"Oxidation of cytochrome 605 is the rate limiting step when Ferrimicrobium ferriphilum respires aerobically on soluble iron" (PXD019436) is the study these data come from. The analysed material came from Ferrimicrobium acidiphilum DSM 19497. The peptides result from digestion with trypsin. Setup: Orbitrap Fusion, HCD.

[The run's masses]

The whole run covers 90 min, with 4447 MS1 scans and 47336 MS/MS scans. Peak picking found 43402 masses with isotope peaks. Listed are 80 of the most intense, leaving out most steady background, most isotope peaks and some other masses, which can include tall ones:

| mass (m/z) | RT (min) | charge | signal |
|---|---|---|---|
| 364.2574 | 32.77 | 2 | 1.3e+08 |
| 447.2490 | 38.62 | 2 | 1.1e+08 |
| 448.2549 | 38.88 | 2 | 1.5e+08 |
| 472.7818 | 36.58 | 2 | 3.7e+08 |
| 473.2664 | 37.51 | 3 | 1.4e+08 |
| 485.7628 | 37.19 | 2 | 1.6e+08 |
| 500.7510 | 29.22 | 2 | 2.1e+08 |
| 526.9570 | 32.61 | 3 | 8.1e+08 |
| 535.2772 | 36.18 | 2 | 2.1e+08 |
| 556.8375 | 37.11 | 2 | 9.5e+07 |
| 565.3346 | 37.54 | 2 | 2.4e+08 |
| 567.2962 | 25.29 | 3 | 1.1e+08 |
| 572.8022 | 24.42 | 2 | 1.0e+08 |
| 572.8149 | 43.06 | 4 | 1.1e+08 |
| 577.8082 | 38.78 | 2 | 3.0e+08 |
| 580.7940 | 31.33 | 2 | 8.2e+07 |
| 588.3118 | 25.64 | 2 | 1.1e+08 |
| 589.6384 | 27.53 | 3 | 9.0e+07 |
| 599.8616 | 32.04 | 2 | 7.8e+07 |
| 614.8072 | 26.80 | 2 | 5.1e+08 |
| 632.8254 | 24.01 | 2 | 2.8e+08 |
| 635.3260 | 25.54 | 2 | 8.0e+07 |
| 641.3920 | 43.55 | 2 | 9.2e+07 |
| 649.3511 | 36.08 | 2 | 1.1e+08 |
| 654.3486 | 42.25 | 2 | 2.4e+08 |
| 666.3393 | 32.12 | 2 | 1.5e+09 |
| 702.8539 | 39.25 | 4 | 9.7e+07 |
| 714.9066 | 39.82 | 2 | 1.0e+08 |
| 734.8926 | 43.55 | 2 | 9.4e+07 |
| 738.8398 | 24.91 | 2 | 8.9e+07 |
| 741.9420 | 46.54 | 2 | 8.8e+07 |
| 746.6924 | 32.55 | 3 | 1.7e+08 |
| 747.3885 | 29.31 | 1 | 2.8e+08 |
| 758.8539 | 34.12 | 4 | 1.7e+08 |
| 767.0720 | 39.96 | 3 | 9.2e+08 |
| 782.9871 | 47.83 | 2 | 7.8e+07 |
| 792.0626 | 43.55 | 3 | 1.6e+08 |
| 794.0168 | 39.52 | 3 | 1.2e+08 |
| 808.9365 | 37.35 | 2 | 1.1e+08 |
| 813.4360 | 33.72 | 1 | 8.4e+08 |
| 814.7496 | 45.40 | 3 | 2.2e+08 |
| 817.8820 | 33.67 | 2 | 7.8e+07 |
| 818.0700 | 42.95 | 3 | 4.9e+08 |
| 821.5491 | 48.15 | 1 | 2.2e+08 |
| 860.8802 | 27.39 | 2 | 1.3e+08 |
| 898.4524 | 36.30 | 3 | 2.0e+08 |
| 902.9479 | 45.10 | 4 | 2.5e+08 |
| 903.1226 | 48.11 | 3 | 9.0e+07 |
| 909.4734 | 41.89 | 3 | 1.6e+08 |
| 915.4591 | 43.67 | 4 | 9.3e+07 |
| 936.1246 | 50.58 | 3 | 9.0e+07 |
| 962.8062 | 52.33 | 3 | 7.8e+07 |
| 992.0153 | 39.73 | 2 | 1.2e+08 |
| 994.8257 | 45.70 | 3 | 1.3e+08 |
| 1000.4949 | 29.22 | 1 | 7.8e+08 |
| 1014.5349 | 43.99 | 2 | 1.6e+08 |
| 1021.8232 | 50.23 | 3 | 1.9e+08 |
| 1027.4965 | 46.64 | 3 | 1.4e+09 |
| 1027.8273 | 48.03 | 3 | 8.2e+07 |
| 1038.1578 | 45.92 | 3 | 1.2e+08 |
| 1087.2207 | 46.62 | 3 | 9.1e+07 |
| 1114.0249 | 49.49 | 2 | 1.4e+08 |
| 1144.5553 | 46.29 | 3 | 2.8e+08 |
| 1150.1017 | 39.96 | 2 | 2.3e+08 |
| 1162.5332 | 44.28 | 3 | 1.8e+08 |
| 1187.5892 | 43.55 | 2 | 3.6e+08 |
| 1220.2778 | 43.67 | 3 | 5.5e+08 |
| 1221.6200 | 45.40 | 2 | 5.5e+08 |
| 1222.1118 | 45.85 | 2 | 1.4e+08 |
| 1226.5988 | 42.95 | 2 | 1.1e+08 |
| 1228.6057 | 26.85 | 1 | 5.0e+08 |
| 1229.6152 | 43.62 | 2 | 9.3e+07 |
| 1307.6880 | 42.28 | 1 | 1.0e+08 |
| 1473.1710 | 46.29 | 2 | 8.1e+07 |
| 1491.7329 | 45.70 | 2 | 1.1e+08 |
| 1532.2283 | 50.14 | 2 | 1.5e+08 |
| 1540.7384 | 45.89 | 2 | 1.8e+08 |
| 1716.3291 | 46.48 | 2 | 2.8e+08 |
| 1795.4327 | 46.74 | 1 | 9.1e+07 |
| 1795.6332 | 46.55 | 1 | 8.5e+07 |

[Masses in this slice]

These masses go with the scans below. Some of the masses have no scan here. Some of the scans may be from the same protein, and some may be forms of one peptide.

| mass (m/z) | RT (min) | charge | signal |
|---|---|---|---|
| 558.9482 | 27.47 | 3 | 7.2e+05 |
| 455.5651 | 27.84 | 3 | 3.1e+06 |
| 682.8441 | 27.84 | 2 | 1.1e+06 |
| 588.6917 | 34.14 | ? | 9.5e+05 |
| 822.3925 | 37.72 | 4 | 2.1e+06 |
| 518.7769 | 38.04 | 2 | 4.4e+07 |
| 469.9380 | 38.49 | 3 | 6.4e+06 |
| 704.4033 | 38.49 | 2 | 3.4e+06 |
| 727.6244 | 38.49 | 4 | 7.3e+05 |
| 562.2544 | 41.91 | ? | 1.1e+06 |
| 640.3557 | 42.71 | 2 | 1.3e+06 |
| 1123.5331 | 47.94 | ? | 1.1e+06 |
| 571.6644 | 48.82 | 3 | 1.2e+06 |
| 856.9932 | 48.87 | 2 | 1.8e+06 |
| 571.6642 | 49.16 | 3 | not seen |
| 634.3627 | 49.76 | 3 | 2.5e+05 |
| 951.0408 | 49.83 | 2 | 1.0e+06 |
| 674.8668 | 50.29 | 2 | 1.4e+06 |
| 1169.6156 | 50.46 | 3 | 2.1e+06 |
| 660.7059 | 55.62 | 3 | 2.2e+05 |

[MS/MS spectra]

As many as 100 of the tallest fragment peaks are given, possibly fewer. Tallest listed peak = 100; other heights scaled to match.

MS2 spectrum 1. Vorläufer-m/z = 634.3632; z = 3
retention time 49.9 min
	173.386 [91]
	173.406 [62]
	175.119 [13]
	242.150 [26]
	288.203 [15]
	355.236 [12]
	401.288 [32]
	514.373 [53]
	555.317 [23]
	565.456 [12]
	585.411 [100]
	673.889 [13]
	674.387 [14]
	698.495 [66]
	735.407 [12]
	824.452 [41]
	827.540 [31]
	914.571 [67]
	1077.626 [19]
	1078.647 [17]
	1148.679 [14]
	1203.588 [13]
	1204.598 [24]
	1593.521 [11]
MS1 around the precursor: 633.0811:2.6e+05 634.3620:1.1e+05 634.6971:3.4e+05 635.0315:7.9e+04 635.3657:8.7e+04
Top hit: LQLAEPTAYSELALLLR
Confidence: very high
Lower-ranked matches: -
Peak labels:
| m/z | ion |
|---|---|
| 585.411 | y5 |
| 914.571 | y8 |
| 698.495 | y6 |
| 514.373 | y4 |
| 824.452 | b8 |
| 401.288 | y3 |
| 827.540 | y7 |
| 242.150 | b2 |
| 555.317 | b5 |
| 1077.626 | y9 |
| 288.203 | y2 |
| 1148.679 | y10 |
| 674.387 | y12++ isotope |
| 1203.588 | b11 |
| 175.119 | y1 |
| 673.889 | y12++ |
| 735.407 | b7-H2O |
| 355.236 | b3 |

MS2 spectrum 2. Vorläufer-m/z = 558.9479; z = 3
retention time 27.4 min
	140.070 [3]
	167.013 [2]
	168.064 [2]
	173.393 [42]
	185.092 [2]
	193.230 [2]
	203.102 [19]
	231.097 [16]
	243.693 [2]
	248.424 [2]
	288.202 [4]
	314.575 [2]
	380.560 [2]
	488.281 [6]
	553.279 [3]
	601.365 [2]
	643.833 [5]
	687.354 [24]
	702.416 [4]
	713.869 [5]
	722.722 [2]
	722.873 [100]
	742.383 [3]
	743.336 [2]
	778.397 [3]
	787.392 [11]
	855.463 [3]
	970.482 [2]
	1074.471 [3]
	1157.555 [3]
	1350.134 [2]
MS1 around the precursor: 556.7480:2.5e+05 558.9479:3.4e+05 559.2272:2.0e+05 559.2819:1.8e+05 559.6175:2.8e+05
Top hit: TEASSREPDTLAELR
Confidence: very high
Lower-ranked matches: -
Peak labels:
| m/z | ion |
|---|---|
| 722.873 | y13++ |
| 687.354 | y12++ |
| 203.102 | a2 |
| 231.097 | b2 |
| 787.392 | y14++ |
| 488.281 | y4 |
| 643.833 | y11++ |
| 713.869 | y13-H2O++ |
| 288.202 | y2 |
| 702.416 | y6 |
| 1074.471 | b10 |
| 743.336 | b7-H2O |
| 601.365 | y5 |

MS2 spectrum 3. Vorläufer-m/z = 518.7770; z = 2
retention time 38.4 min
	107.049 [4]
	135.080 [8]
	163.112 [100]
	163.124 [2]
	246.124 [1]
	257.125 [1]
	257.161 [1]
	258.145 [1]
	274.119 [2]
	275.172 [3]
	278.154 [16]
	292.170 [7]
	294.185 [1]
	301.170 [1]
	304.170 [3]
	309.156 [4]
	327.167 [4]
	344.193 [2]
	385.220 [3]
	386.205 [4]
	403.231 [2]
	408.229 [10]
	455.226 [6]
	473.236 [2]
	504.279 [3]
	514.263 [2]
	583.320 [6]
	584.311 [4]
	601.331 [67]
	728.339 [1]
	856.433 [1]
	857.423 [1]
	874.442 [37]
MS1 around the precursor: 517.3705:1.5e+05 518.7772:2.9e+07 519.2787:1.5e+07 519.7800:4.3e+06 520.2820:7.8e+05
Top hit: IGELGSWFK
Confidence: low
Lower-ranked matches: -
Peak labels:
| m/z | ion |
|---|---|
| 294.185 | y2 |

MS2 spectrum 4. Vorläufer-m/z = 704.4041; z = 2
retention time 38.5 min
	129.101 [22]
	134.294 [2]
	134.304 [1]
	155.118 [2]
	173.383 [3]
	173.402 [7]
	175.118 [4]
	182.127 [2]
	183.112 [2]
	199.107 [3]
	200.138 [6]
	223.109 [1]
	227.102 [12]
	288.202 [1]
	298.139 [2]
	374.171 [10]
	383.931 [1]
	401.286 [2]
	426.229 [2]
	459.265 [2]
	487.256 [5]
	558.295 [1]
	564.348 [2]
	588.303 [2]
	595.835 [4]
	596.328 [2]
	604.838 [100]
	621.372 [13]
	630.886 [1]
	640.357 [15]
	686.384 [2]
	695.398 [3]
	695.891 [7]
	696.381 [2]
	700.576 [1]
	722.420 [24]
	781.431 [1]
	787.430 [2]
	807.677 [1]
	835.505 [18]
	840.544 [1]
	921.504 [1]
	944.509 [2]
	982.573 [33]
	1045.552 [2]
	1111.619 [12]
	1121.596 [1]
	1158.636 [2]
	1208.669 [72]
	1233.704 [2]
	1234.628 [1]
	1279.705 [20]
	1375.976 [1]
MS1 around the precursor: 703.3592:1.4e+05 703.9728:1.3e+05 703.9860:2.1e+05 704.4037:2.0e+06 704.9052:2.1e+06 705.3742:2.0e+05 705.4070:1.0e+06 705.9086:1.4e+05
Top hit: KAPEFLTGYLLR
Confidence: very high
Lower-ranked matches: -
Peak labels:
| m/z | ion |
|---|---|
| 604.838 | y10++ |
| 1208.669 | y10 |
| 982.573 | y8 |
| 722.420 | y6 |
| 1279.705 | y11 |
| 835.505 | y7 |
| 640.357 | y11++ |
| 621.372 | y5 |
| 227.102 | PE internal |
| 1111.619 | y9 |
| 374.171 | PEF internal |
| 695.891 | precursor-NH3++ |
| 200.138 | b2 |
| 487.256 | PEFL internal |
| 595.835 | y10-H2O++ |
| 175.118 | y1 |
| 695.398 | precursor-H2O++ |
| 199.107 | PE-CO internal |
| 686.384 | b6 |
| 787.430 | b7 |
| 564.348 | y4 |
| 596.328 | y10-NH3++ |
| 588.303 | PEFLT internal |
| 401.286 | y3 |
| 183.112 | b2-NH3 |
| 426.229 | b4 |
| 298.139 | APE internal |
| 1233.704 | b11 |
| 182.127 | b2-H2O |
| 288.202 | y2 |

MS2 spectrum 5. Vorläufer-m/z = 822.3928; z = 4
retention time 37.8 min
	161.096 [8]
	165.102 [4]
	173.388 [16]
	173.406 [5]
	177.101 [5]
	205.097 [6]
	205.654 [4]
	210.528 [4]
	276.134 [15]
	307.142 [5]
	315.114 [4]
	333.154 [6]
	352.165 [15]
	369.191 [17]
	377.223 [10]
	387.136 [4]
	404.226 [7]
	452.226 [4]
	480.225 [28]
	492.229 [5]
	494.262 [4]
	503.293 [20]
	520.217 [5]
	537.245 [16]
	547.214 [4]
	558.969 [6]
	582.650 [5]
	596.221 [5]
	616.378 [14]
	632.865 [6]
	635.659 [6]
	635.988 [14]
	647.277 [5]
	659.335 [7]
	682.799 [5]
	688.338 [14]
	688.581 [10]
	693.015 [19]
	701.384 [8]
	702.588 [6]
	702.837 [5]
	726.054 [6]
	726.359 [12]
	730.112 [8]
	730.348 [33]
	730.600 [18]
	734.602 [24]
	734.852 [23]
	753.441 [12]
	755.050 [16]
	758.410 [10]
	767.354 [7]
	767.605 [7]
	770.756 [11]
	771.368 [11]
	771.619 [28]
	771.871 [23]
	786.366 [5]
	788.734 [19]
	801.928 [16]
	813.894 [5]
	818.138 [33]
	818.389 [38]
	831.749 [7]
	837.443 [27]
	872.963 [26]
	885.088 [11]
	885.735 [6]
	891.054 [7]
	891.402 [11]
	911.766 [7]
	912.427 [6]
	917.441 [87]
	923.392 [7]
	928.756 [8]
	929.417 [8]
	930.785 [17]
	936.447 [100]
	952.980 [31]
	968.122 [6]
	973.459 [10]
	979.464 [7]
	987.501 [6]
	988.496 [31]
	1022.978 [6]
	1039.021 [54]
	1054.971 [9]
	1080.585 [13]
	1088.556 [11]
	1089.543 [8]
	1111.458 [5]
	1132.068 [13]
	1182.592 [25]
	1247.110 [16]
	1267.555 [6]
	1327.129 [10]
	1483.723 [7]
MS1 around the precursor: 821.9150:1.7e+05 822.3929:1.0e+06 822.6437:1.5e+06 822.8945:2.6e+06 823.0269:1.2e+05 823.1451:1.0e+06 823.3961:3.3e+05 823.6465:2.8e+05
Top hit: FGFQGPC(+57.02)ETSVTAC(+57.02)AASNHAIANAAHLVATGR
Confidence: very high
Lower-ranked matches: -
Peak labels:
| m/z | ion |
|---|---|
| 936.447 | y28+++ |
| 917.441 | y27+++ |
| 1039.021 | y21++ |
| 818.389 | precursor-NH3++++ isotope |
| 818.138 | precursor-NH3++++ |
| 988.496 | y20++ |
| 952.980 | y19++ |
| 771.619 | y30++++ isotope |
| 480.225 | b4 |
| 837.443 | y17++ |
| 872.963 | y18++ |
| 1182.592 | y24++ |
| 734.602 | y29++++ |
| 734.852 | y29++++ isotope |
| 771.871 | y30++++ 2nd isotope |
| 503.293 | y5 |
| 788.734 | y24+++ |
| 693.015 | y21+++ |
| 537.245 | b5 |
| 755.050 | y23+++ |
| 1247.110 | y25++ |
| 801.928 | y16++ |
| 276.134 | FQ internal |
| 352.165 | b3 |
| 616.378 | y6 |
| 1080.585 | y11 |
| 1132.068 | y23++ |
| 753.441 | y7 |
| 1088.556 | y22++ |
| 771.368 | y30++++ |
| 885.088 | y26+++ |
| 758.410 | y15++ |
| 377.223 | y7++ |
| 1327.129 | y26++ |
| 701.384 | y14++ |
| 928.756 | b27+++ |
| 404.226 | y4 |
| 891.054 | b26+++ |
| 831.749 | y25+++ |
| 659.335 | y20+++ |
| 205.097 | b2 |
| 333.154 | GFQ internal |
| 1267.555 | b25++ |
| 632.865 | y13++ |
| 635.659 | y19+++ |
| 1111.458 | b10 |
| 177.101 | a2 |
| 520.217 | b5-NH3 |
| 452.226 | a4 |
| 387.136 | PC(+57.02)E internal |
| 315.114 | GPC(+57.02) internal |

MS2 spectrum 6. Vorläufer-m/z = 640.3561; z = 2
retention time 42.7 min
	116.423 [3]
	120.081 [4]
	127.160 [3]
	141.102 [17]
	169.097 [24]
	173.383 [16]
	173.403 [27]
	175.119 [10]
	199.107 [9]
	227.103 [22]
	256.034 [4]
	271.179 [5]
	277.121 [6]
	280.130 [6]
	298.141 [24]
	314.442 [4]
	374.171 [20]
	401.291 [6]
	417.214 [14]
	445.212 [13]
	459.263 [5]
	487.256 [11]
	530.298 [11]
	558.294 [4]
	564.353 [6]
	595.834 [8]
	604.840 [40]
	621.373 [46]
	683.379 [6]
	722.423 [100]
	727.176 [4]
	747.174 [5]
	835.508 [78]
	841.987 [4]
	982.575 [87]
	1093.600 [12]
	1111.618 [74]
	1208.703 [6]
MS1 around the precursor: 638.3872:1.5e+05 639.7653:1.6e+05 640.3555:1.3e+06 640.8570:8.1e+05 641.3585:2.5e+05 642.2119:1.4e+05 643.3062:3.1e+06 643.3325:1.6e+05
Against scan 4, the neutral mass is about 128.10 Da lighter. The peaks in common include that scan's y3, y4, y5, y6, y7, y8, y9 and y10++. Moved by the same mass: scan 4's b4 to 298.141 (b3 here), b6 to 558.294 (b5 here).
Top hit: APEFLTGYLLR
Confidence: very high
Lower-ranked matches: -
Peak labels:
| m/z | ion |
|---|---|
| 722.423 | y6 |
| 982.575 | y8 |
| 835.508 | y7 |
| 1111.618 | y9 |
| 621.373 | y5 |
| 604.840 | y10++ |
| 169.097 | b2 |
| 298.141 | b3 |
| 227.103 | PE internal |
| 374.171 | PEF internal |
| 141.102 | a2 |
| 417.214 | a4 |
| 445.212 | b4 |
| 1093.600 | y9-H2O |
| 487.256 | PEFL internal |
| 530.298 | a5 |
| 175.119 | y1 |
| 199.107 | PE-CO internal |
| 595.834 | y10-H2O++ |
| 280.130 | b3-H2O |
| 564.353 | y4 |
| 401.291 | y3 |
| 277.121 | EF internal |
| 271.179 | y2-NH3 |
| 558.294 | b5 |
| 120.081 | imm. F |

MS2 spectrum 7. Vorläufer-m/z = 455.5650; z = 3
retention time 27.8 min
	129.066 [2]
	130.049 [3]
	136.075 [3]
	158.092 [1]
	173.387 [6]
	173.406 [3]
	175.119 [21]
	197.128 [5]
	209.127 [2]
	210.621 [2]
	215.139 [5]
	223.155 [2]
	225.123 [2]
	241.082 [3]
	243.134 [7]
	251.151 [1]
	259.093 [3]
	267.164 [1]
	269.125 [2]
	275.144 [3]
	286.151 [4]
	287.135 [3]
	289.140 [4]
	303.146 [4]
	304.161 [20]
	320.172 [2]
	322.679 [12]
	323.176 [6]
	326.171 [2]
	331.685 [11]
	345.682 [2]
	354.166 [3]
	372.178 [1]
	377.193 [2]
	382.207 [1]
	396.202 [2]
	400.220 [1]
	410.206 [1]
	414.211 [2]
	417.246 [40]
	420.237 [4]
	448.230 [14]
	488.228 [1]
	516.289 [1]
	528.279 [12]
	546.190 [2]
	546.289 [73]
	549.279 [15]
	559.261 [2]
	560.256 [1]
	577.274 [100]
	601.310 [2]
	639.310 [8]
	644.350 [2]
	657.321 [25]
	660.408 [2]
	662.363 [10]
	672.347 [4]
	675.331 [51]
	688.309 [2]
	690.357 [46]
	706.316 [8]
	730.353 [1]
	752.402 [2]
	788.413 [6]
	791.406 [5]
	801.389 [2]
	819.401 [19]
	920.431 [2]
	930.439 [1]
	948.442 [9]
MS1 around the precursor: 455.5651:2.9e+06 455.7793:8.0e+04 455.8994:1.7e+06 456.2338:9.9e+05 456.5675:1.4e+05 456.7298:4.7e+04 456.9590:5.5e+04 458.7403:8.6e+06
Top hit: YRGAELEELER
Confidence: very high
Lower-ranked matches: -
Peak labels:
| m/z | ion |
|---|---|
| 577.274 | b5 |
| 546.289 | y4 |
| 675.331 | y5 |
| 690.357 | b6 |
| 417.246 | y3 |
| 657.321 | y5-H2O |
| 175.119 | y1 |
| 304.161 | y2 |
| 819.401 | b7 |
| 549.279 | a5 |
| 448.230 | b4 |
| 528.279 | y4-H2O |
| 662.363 | a6 |
| 948.442 | b8 |
| 243.134 | EL internal |
| 788.413 | y6 |
| 215.139 | EL-CO internal |
| 791.406 | a7 |
| 672.347 | b6-H2O |
| 286.151 | y2-H2O |
| 420.237 | a4 |
| 289.140 | b5++ |
| 303.146 | b2-NH3 |
| 241.082 | EE-H2O internal |
| 287.135 | y2-NH3 |
| 354.166 | ELE-H2O internal |
| 259.093 | EE internal |
| 136.075 | imm. Y |
| 320.172 | b2 |
| 225.123 | EL-H2O internal |
| 209.127 | y3++ |
| 601.310 | y10++ |
| 377.193 | b3 |
| 559.261 | b5-H2O |
| 345.682 | b6++ |
| 801.389 | b7-H2O |
| 414.211 | RGAE internal |
| 129.066 | GA internal |
| 400.220 | y3-NH3 |
| 372.178 | ELE internal |
| 410.206 | b7++ |
| 158.092 | y1-NH3 |
| 930.439 | b8-H2O |

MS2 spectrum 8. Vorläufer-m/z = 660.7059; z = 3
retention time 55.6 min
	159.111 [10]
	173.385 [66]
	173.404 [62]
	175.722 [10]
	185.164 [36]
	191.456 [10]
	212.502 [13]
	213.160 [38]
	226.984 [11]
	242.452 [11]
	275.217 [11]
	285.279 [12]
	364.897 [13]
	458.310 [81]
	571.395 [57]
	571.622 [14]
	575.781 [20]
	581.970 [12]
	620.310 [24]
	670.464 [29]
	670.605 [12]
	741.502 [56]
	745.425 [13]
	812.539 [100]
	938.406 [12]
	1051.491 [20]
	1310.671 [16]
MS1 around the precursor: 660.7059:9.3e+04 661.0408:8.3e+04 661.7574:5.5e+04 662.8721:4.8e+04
Top hit: VIVADDPEETVAAVLGILR
Confidence: high
Lower-ranked matches: -
Peak labels:
| m/z | ion |
|---|---|
| 812.539 | y8 |
| 458.310 | y4 |
| 571.395 | y5 |
| 741.502 | y7 |
| 213.160 | b2 |
| 185.164 | a2 |
| 670.464 | y6 |
| 1051.491 | b10-H2O |

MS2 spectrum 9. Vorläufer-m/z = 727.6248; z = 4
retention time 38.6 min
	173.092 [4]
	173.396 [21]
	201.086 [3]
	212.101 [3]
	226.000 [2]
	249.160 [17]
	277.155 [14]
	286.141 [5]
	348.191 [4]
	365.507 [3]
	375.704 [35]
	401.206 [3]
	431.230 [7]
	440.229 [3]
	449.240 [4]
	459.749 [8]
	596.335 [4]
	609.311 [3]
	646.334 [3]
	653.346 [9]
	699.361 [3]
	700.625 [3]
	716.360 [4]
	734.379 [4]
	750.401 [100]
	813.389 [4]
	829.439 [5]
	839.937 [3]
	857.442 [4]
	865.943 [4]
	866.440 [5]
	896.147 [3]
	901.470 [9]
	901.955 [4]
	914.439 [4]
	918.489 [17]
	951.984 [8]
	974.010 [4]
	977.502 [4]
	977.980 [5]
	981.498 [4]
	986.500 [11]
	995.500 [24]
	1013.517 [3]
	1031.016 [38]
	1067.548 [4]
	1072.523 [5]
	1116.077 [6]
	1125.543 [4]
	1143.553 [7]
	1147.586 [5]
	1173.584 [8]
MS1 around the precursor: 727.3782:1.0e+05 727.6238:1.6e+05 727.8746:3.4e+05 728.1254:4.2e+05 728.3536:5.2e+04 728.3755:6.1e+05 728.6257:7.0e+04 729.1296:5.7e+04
Top hit: IYATIDGIASTADAFHITQPAPGGVGAHR
Confidence: very high
Lower-ranked matches: -
Peak labels:
| m/z | ion |
|---|---|
| 750.401 | y8 |
| 1031.016 | y21++ |
| 375.704 | y8++ |
| 995.500 | b19++ |
| 249.160 | a2 |
| 918.489 | b9 |
| 277.155 | b2 |
| 986.500 | b19-H2O++ |
| 653.346 | y7 |
| 901.470 | y18++ |
| 1173.584 | y24++ |
| 951.984 | y19++ |
| 459.749 | y10++ |
| 431.230 | b4-H2O |
| 1116.077 | y23++ |
| 1147.586 | y12 |
| 866.440 | y17++ isotope |
| 829.439 | b8-H2O |
| 286.141 | IDG internal |
| 734.379 | b7 |
| 716.360 | b7-H2O |
| 348.191 | b3 |
| 865.943 | y17++ |
| 449.240 | b4 |
| 173.092 | AT internal |
| 596.335 | y6 |
| 440.229 | y4 |
| 212.101 | PGG internal |
| 401.206 | ATID internal |

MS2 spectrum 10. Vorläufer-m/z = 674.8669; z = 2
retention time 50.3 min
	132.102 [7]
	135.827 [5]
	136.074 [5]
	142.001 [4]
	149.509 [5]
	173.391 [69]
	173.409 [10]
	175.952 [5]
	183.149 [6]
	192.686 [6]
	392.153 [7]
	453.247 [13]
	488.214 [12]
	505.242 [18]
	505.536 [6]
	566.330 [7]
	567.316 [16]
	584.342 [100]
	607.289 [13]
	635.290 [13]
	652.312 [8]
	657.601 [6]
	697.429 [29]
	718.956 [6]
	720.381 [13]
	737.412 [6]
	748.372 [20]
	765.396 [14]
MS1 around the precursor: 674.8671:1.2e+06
Top hit: GYGNIFLPIGGQL
Confidence: high
Lower-ranked matches: -
Peak labels:
| m/z | ion |
|---|---|
| 584.342 | y6 |
| 697.429 | y7 |
| 748.372 | b7-NH3 |
| 505.242 | b5 |
| 567.316 | y6-NH3 |
| 765.396 | b7 |
| 635.290 | b6-NH3 |
| 453.247 | PIGGQ internal |
| 488.214 | b5-NH3 |
| 652.312 | b6 |
| 132.102 | y1 |
| 136.074 | imm. Y |

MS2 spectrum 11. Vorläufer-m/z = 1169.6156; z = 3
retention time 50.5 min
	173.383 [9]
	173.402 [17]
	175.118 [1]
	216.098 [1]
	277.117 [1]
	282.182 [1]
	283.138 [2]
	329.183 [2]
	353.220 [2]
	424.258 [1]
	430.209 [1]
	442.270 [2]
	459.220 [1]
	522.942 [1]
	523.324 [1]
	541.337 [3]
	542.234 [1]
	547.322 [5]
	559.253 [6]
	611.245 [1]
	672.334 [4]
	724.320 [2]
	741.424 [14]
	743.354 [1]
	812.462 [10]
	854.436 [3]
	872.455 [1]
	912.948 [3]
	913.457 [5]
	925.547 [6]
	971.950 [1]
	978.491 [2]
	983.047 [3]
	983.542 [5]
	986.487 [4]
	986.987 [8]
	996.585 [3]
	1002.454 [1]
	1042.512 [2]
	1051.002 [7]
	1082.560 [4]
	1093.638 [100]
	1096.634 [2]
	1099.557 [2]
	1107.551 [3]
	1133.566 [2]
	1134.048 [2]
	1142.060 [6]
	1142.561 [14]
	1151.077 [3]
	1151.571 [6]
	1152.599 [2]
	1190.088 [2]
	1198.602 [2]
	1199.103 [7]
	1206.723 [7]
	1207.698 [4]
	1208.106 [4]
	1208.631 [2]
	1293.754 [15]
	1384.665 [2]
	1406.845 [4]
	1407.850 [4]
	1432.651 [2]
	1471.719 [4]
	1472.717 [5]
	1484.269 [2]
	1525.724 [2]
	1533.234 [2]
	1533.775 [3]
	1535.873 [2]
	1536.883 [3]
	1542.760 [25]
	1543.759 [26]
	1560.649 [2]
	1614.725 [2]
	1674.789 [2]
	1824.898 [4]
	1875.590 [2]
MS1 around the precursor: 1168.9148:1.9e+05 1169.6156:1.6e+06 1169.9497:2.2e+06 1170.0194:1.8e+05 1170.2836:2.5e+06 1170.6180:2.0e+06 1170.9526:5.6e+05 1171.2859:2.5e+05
Top hit: SAGLLVEQFHPEYAPGQFEISLPALAPLAAVDR
Confidence: very high
Lower-ranked matches: -
Peak labels:
| m/z | ion |
|---|---|
| 1093.638 | y11 |
| 1543.759 | b14 isotope |
| 1542.760 | b14 |
| 1293.754 | y13 |
| 741.424 | y7 |
| 1142.561 | b21-NH3++ |
| 812.462 | y8 |
| 986.987 | b18++ isotope |
| 1199.103 | b22-NH3++ |
| 1206.723 | y12 |
| 1051.002 | b19++ |
| 1151.571 | b21++ isotope |
| 559.253 | PGQFE internal |
| 1142.060 | b21-H2O++ |
| 925.547 | y9 |
| 547.322 | y11++ |
| 913.457 | b17++ isotope |
| 1472.717 | b13 isotope |
| 983.542 | y19++ isotope |
| 986.487 | b18++ |
| 672.334 | PGQFEI internal |
| 1471.719 | b13 |
| 1082.560 | b10 |
| 1407.850 | y14 isotope |
| 1406.845 | y14 |
| 1824.898 | b17 |
| 1107.551 | b20++ |
| 912.948 | b17++ |
| 983.047 | y19++ |
| 996.585 | y10 |
| 541.337 | b6 |
| 1151.077 | b21++ |
| 1536.883 | y15 isotope |
| 283.138 | PGQ internal |
| 1198.602 | b22-H2O++ |
| 353.220 | PALA internal |
| 329.183 | b4 |
| 442.270 | b5 |
| 1535.873 | y15 |
| 1525.724 | b14-NH3 |
| 430.209 | PGQF internal |
| 282.182 | LPA internal |
| 216.098 | b3 |
| 424.258 | b5-H2O |
| 277.117 | FE internal |
| 542.234 | EQFH internal |
| 523.324 | b6-H2O |
| 175.118 | y1 |

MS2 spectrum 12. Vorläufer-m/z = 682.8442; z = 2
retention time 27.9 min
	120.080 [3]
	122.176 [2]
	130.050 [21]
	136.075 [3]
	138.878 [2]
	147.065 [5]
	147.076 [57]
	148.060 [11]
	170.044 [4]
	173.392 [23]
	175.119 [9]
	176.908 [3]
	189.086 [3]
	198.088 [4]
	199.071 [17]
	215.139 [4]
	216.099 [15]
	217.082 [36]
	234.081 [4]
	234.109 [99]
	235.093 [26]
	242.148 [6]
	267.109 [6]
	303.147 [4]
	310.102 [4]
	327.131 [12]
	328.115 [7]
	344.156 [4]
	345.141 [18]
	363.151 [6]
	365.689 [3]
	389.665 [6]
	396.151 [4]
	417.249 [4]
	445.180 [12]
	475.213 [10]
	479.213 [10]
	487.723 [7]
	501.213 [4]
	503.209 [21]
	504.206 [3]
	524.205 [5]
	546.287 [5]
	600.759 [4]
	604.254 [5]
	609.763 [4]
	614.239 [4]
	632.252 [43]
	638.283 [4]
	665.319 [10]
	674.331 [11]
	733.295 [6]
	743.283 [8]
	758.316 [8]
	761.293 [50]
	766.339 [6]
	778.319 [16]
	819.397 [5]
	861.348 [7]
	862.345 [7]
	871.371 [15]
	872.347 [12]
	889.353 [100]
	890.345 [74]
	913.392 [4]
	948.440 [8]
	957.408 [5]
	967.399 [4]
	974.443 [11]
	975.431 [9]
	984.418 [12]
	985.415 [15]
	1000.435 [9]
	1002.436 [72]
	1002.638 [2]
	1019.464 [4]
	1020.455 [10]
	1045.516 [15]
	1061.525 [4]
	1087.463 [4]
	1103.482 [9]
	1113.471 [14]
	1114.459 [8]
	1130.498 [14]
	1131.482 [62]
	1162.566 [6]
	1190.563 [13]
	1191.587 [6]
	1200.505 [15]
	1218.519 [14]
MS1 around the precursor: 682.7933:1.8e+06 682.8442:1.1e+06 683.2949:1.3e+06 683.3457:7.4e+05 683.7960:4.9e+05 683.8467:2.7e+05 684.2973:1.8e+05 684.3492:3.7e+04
The same neutral mass as scan 7, at another charge and at about the same time. Recurring here: scan 7's b7, b8, y1, y3 and y4.
Top hit: YRGAELEELER
Confidence: high
Lower-ranked matches: -
Peak labels:
| m/z | ion |
|---|---|
| 1045.516 | y9 |
| 1190.563 | b10 |
| 674.331 | precursor-NH3++ |
| 175.119 | y1 |
| 948.440 | b8 |
| 1162.566 | a10 |
| 819.397 | b7 |
| 546.287 | y4 |
| 303.147 | b2-NH3 |
| 1061.525 | b9 |
| 417.249 | y3 |
| 136.075 | imm. Y |

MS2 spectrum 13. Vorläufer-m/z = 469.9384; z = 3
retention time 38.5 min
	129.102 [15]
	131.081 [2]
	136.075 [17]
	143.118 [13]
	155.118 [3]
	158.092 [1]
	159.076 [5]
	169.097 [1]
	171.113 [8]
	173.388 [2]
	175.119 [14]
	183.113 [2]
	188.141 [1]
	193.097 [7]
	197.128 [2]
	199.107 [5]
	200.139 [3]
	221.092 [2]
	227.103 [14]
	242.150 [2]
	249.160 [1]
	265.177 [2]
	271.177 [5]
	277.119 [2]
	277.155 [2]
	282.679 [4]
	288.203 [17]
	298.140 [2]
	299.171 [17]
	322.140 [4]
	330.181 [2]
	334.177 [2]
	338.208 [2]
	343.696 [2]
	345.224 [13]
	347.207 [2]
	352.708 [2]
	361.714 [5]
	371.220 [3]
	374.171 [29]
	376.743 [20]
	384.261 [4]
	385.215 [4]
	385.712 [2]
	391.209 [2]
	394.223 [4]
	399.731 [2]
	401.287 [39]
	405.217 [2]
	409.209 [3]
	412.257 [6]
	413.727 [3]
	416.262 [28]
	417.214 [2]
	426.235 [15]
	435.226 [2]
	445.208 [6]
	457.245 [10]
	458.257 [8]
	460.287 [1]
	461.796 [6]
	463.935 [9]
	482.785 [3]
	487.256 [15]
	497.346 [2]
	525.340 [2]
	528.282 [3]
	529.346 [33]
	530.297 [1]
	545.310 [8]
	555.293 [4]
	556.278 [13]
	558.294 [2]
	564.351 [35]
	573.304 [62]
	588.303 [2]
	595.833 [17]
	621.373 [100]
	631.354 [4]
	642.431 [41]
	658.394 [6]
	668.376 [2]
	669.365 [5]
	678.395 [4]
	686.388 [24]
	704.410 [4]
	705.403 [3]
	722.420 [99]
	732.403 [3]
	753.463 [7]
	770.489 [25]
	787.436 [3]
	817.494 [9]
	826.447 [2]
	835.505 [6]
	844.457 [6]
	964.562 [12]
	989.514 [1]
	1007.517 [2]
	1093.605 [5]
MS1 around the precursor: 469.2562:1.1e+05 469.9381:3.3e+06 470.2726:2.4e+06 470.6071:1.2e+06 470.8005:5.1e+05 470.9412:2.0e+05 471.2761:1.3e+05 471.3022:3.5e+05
Same neutral mass as scan 4, in a different charge state and at about the same time. The peaks in common include scan 4's b7, y1, y2, y3, y4, y5, y6 and y7.
Top hit: KAPEFLTGYLLR
Confidence: very high
Lower-ranked matches: -
Peak labels:
| m/z | ion |
|---|---|
| 621.373 | y5 |
| 722.420 | y6 |
| 573.304 | b5 |
| 401.287 | y3 |
| 564.351 | y4 |
| 374.171 | PEF internal |
| 686.388 | b6 |
| 288.203 | y2 |
| 595.833 | y10-H2O++ |
| 136.075 | imm. Y |
| 487.256 | PEFL internal |
| 426.235 | b4 |
| 175.119 | y1 |
| 227.103 | PE internal |
| 556.278 | b5-NH3 |
| 964.562 | y8-H2O |
| 463.935 | precursor-H2O+++ |
| 817.494 | y7-H2O |
| 545.310 | a5 |
| 193.097 | GY-CO internal |
| 844.457 | b8 |
| 445.208 | APEF internal |
| 835.505 | y7 |
| 658.394 | a6 |
| 1093.605 | y9-H2O |
| 271.177 | y2-NH3 |
| 159.076 | TG internal |
| 361.714 | y6++ |
| 669.365 | b6-NH3 |
| 199.107 | PE-CO internal |
| 394.223 | b7++ |
| 704.410 | y6-H2O |
| 282.679 | y4++ |
| 384.261 | y3-NH3 |
| 631.354 | y11-H2O++ |
| 322.140 | TGY internal |
| 555.293 | b5-H2O |
| 385.215 | b7-H2O++ |
| 787.436 | b7 |
| 482.785 | y8-H2O++ |
| 413.727 | b8-H2O++ |
| 200.139 | b2 |
| 409.209 | b4-NH3 |
| 334.177 | GYL internal |
| 298.140 | APE internal |
| 588.303 | PEFLT internal |
| 1007.517 | b9 |
| 183.113 | b2-NH3 |
| 352.708 | y6-H2O++ |
| 221.092 | GY internal |
| 385.712 | b7-NH3++ |
| 826.447 | b8-H2O |
| 131.081 | TG-CO internal |
| 343.696 | b6++ |
| 277.155 | YL internal |
| 435.226 | LTGY internal |
| 668.376 | b6-H2O |
| 277.119 | EF internal |
| 169.097 | AP internal |
| 989.514 | b9-H2O |
| 249.160 | YL-CO internal |
| 158.092 | y1-NH3 |
Looks chimeric with: GLQLLAGLR (2+, m/z 470.80): b2 171.113, b3 299.171, y3 345.224, b4 412.257, y4 416.262, b5 525.340, y5 529.346, y6 642.431, y7 770.489

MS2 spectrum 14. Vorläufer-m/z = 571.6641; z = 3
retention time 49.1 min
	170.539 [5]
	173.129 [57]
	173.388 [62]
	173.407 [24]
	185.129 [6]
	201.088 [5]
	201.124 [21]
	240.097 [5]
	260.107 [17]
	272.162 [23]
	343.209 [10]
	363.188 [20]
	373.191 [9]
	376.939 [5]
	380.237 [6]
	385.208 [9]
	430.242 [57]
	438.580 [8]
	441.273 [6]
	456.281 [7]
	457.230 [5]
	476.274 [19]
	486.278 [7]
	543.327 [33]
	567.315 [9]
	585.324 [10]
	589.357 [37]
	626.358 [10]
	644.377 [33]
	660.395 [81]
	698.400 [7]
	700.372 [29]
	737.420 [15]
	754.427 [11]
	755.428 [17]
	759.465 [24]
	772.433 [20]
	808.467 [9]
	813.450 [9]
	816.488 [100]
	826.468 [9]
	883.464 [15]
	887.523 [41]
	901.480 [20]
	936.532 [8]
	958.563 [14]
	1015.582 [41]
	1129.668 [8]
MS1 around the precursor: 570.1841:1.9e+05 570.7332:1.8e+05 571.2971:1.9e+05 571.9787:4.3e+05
Top hit: SIALAELGAAGVALLSEK
Confidence: very high
Lower-ranked matches: -
Peak labels:
| m/z | ion |
|---|---|
| 816.488 | y8 |
| 660.395 | y6 |
| 173.129 | a2 |
| 1015.582 | y11 |
| 887.523 | y9 |
| 589.357 | y5 |
| 759.465 | y7 |
| 272.162 | b3 |
| 201.124 | b2 |
| 363.188 | y3 |
| 476.274 | y4 |
| 755.428 | b8 |
| 737.420 | b8-H2O |
| 958.563 | y10 |
| 585.324 | b6 |
| 826.468 | b9 |
| 385.208 | ALAE internal |
| 808.467 | b9-H2O |
| 567.315 | b6-H2O |
| 456.281 | b5 |
| 698.400 | b7 |
| 185.129 | IA internal |
| 380.237 | y7++ |
| 201.088 | AE internal |
Looks chimeric with: MQIIDVIEQTISAPR (3+, m/z 571.98): b2 260.107, y3 343.209, b3 373.191, y4 430.242, b4 486.278, y5 543.327, y6 644.377, b6 700.372, y7 772.433, y8 901.480

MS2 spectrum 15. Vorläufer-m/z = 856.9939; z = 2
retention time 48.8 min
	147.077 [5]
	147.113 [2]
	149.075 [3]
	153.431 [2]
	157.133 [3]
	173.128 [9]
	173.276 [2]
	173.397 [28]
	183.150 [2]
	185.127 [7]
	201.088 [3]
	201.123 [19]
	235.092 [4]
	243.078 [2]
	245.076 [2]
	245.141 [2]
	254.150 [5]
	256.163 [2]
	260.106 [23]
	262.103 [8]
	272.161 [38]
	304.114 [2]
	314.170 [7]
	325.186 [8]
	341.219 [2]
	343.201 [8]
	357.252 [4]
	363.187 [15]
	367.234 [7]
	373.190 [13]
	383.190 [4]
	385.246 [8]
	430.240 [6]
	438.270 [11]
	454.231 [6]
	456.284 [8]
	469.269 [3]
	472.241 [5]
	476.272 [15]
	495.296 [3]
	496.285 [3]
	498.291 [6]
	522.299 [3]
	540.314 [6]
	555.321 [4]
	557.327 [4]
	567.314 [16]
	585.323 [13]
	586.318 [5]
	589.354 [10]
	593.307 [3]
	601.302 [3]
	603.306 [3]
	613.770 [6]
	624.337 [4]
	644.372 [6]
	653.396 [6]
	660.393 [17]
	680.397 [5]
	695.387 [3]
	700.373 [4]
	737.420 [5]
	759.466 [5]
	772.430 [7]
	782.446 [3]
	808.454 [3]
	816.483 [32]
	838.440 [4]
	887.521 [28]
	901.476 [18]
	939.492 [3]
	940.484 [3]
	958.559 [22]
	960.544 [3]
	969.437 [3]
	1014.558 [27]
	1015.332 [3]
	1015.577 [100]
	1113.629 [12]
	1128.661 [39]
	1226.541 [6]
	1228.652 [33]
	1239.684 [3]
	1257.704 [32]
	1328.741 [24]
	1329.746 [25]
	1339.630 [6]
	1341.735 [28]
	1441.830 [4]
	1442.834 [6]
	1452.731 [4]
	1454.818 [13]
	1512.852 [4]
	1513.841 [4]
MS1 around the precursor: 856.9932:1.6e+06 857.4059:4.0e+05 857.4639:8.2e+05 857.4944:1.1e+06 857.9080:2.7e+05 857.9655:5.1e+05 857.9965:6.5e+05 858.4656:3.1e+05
Same neutral mass as scan 14, in a different charge state and at about the same time. The peaks in common include that scan's y4, y5, y6, y7, y8, y9, y10 and y11.
Top hit: SIALAELGAAGVALLSEK
Confidence: very high
Lower-ranked matches: -
Peak labels:
| m/z | ion |
|---|---|
| 1015.577 | y11 |
| 1128.661 | y12 |
| 272.161 | b3 |
| 1257.704 | y13 |
| 816.483 | y8 |
| 887.521 | y9 |
| 1329.746 | y14 isotope |
| 1328.741 | y14 |
| 958.559 | y10 |
| 201.123 | b2 |
| 660.393 | y6 |
| 567.314 | b6-H2O |
| 476.272 | y4 |
| 363.187 | y3 |
| 585.323 | b6 |
| 438.270 | b5-H2O |
| 589.354 | y5 |
| 173.128 | a2 |
| 456.284 | b5 |
| 385.246 | b4 |
| 367.234 | b4-H2O |
| 314.170 | LAE internal |
| 185.127 | IA internal |
| 1442.834 | y15 isotope |
| 254.150 | b3-H2O |
| 759.466 | y7 |
| 737.420 | b8-H2O |
| 680.397 | b7-H2O |
| 557.327 | a6 |
| 1441.830 | y15 |
| 357.252 | a4 |
| 1512.852 | y16 |
| 1239.684 | y13-H2O |
| 201.088 | AE internal |
| 808.454 | b9-H2O |
| 157.133 | IA-CO internal |
| 256.163 | ALA internal |
| 341.219 | GVAL internal |
| 147.113 | y1 |
Looks chimeric with: MQIIDVIEQTISAPR (2+, m/z 857.46): b2 260.106, b3 373.190, y4 430.240, b5 601.302, y6 644.372, b6 700.373, y7 772.430, y8 901.476, y9 1014.558, y10 1113.629, y11 1228.652, y12 1341.735, y13 1454.818

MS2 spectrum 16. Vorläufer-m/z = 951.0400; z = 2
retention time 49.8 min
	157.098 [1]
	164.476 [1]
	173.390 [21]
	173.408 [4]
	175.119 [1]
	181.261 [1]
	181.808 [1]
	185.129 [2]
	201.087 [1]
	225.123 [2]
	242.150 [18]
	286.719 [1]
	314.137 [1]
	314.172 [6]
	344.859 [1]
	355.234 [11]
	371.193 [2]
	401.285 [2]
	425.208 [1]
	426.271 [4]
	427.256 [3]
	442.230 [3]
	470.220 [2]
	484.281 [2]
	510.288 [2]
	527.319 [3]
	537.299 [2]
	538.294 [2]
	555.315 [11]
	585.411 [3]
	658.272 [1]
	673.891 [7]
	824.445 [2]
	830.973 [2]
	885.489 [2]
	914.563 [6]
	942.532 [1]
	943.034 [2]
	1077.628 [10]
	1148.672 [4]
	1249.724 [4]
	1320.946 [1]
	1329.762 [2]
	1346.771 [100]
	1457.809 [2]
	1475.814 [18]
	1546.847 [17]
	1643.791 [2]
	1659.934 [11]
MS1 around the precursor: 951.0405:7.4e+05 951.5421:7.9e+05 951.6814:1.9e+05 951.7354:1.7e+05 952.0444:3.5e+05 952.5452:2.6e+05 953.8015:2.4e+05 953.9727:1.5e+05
The same neutral mass as scan 1, in a different charge state and at about the same time. Shared peaks include scan 1's b8, y1, y3, y5, y8, y9, y10 and y12++.
Top hit: LQLAEPTAYSELALLLR
Confidence: very high
Lower-ranked matches: -
Peak labels:
| m/z | ion |
|---|---|
| 1346.771 | y12 |
| 242.150 | b2 |
| 1475.814 | y13 |
| 1546.847 | y14 |
| 1659.934 | y15 |
| 355.234 | b3 |
| 555.315 | b5 |
| 1077.628 | y9 |
| 673.891 | y12++ |
| 314.172 | LAE internal |
| 914.563 | y8 |
| 426.271 | b4 |
| 1148.672 | y10 |
| 1249.724 | y11 |
| 527.319 | a5 |
| 585.411 | y5 |
| 442.230 | QLAE internal |
| 427.256 | ELAL internal |
| 185.129 | LA internal |
| 1329.762 | y12-NH3 |
| 225.123 | b2-NH3 |
| 537.299 | b5-H2O |
| 885.489 | y16-H2O++ |
| 401.285 | y3 |
| 943.034 | precursor-NH3++ isotope |
| 538.294 | b5-NH3 |
| 824.445 | b8 |
| 1457.809 | y13-H2O |
| 942.532 | precursor-NH3++ |
| 201.087 | AE internal |
| 175.119 | y1 |

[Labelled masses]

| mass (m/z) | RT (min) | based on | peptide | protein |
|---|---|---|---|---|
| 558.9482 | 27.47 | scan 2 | TEASSREPDTLAELR | Short chain dehydrogenase (A0A0D8FU45) |
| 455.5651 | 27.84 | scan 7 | YRGAELEELER | Short chain dehydrogenase (A0A0D8FU45) |
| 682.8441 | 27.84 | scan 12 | YRGAELEELER | Short chain dehydrogenase (A0A0D8FU45) |
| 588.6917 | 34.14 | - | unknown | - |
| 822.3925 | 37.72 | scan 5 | FGFQGPC(+57.02)ETSVTAC(+57.02)AASNHAIANAAHLVATGR | fabF2 |
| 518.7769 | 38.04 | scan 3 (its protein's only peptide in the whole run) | IGELGSWFK (uncertain) | NAD/GMP synthase domain-containing protein (A0A0D8FXB7), if the peptide is right (rests on one peptide) |
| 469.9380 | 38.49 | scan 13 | KAPEFLTGYLLR | Short chain dehydrogenase (A0A0D8FU45) |
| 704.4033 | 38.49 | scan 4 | KAPEFLTGYLLR | Short chain dehydrogenase (A0A0D8FU45) |
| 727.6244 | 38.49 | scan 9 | IYATIDGIASTADAFHITQPAPGGVGAHR | fabF2 |
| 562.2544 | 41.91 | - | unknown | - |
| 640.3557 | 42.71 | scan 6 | APEFLTGYLLR | Short chain dehydrogenase (A0A0D8FU45) |
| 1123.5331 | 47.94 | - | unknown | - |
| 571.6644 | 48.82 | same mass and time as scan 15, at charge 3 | SIALAELGAAGVALLSEK | Short chain dehydrogenase (A0A0D8FU45) |
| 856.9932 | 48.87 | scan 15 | SIALAELGAAGVALLSEK | Short chain dehydrogenase (A0A0D8FU45) |
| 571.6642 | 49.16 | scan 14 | SIALAELGAAGVALLSEK | Short chain dehydrogenase (A0A0D8FU45) |
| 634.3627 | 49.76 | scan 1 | LQLAEPTAYSELALLLR | wbbL3 |
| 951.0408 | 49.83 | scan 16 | LQLAEPTAYSELALLLR | wbbL3 |
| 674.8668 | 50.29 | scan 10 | GYGNIFLPIGGQL | Short chain dehydrogenase (A0A0D8FU45) |
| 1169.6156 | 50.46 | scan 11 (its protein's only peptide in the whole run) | SAGLLVEQFHPEYAPGQFEISLPALAPLAAVDR | glnA1 (rests on one peptide) |
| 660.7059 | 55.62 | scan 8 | VIVADDPEETVAAVLGILR | wbbL3 |

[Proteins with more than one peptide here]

- Scans 1, 8 and 16: 2 peptides of N-acetylglucosaminyl-diphospho-decaprenol L-rhamnosyltransferase (wbbL3, A0A0D8FVD5). These scans cover residues 98-114 and 711-729 of its 779 residues.
- Scans 2, 4, 6, 7, 10, 12, 13, 14 and 15: 6 peptides of Short chain dehydrogenase (FEAC_14400, A0A0D8FU45). These scans cover residues 201-233, 607-629 and 762-774 of its 774 residues.
- Scans 5 and 9: 2 peptides of 3-oxoacyl-[acyl-carrier-protein] synthase 2 (fabF2, A0A0D8FRM2). These scans cover residues 144-175 and 242-270 of its 400 residues.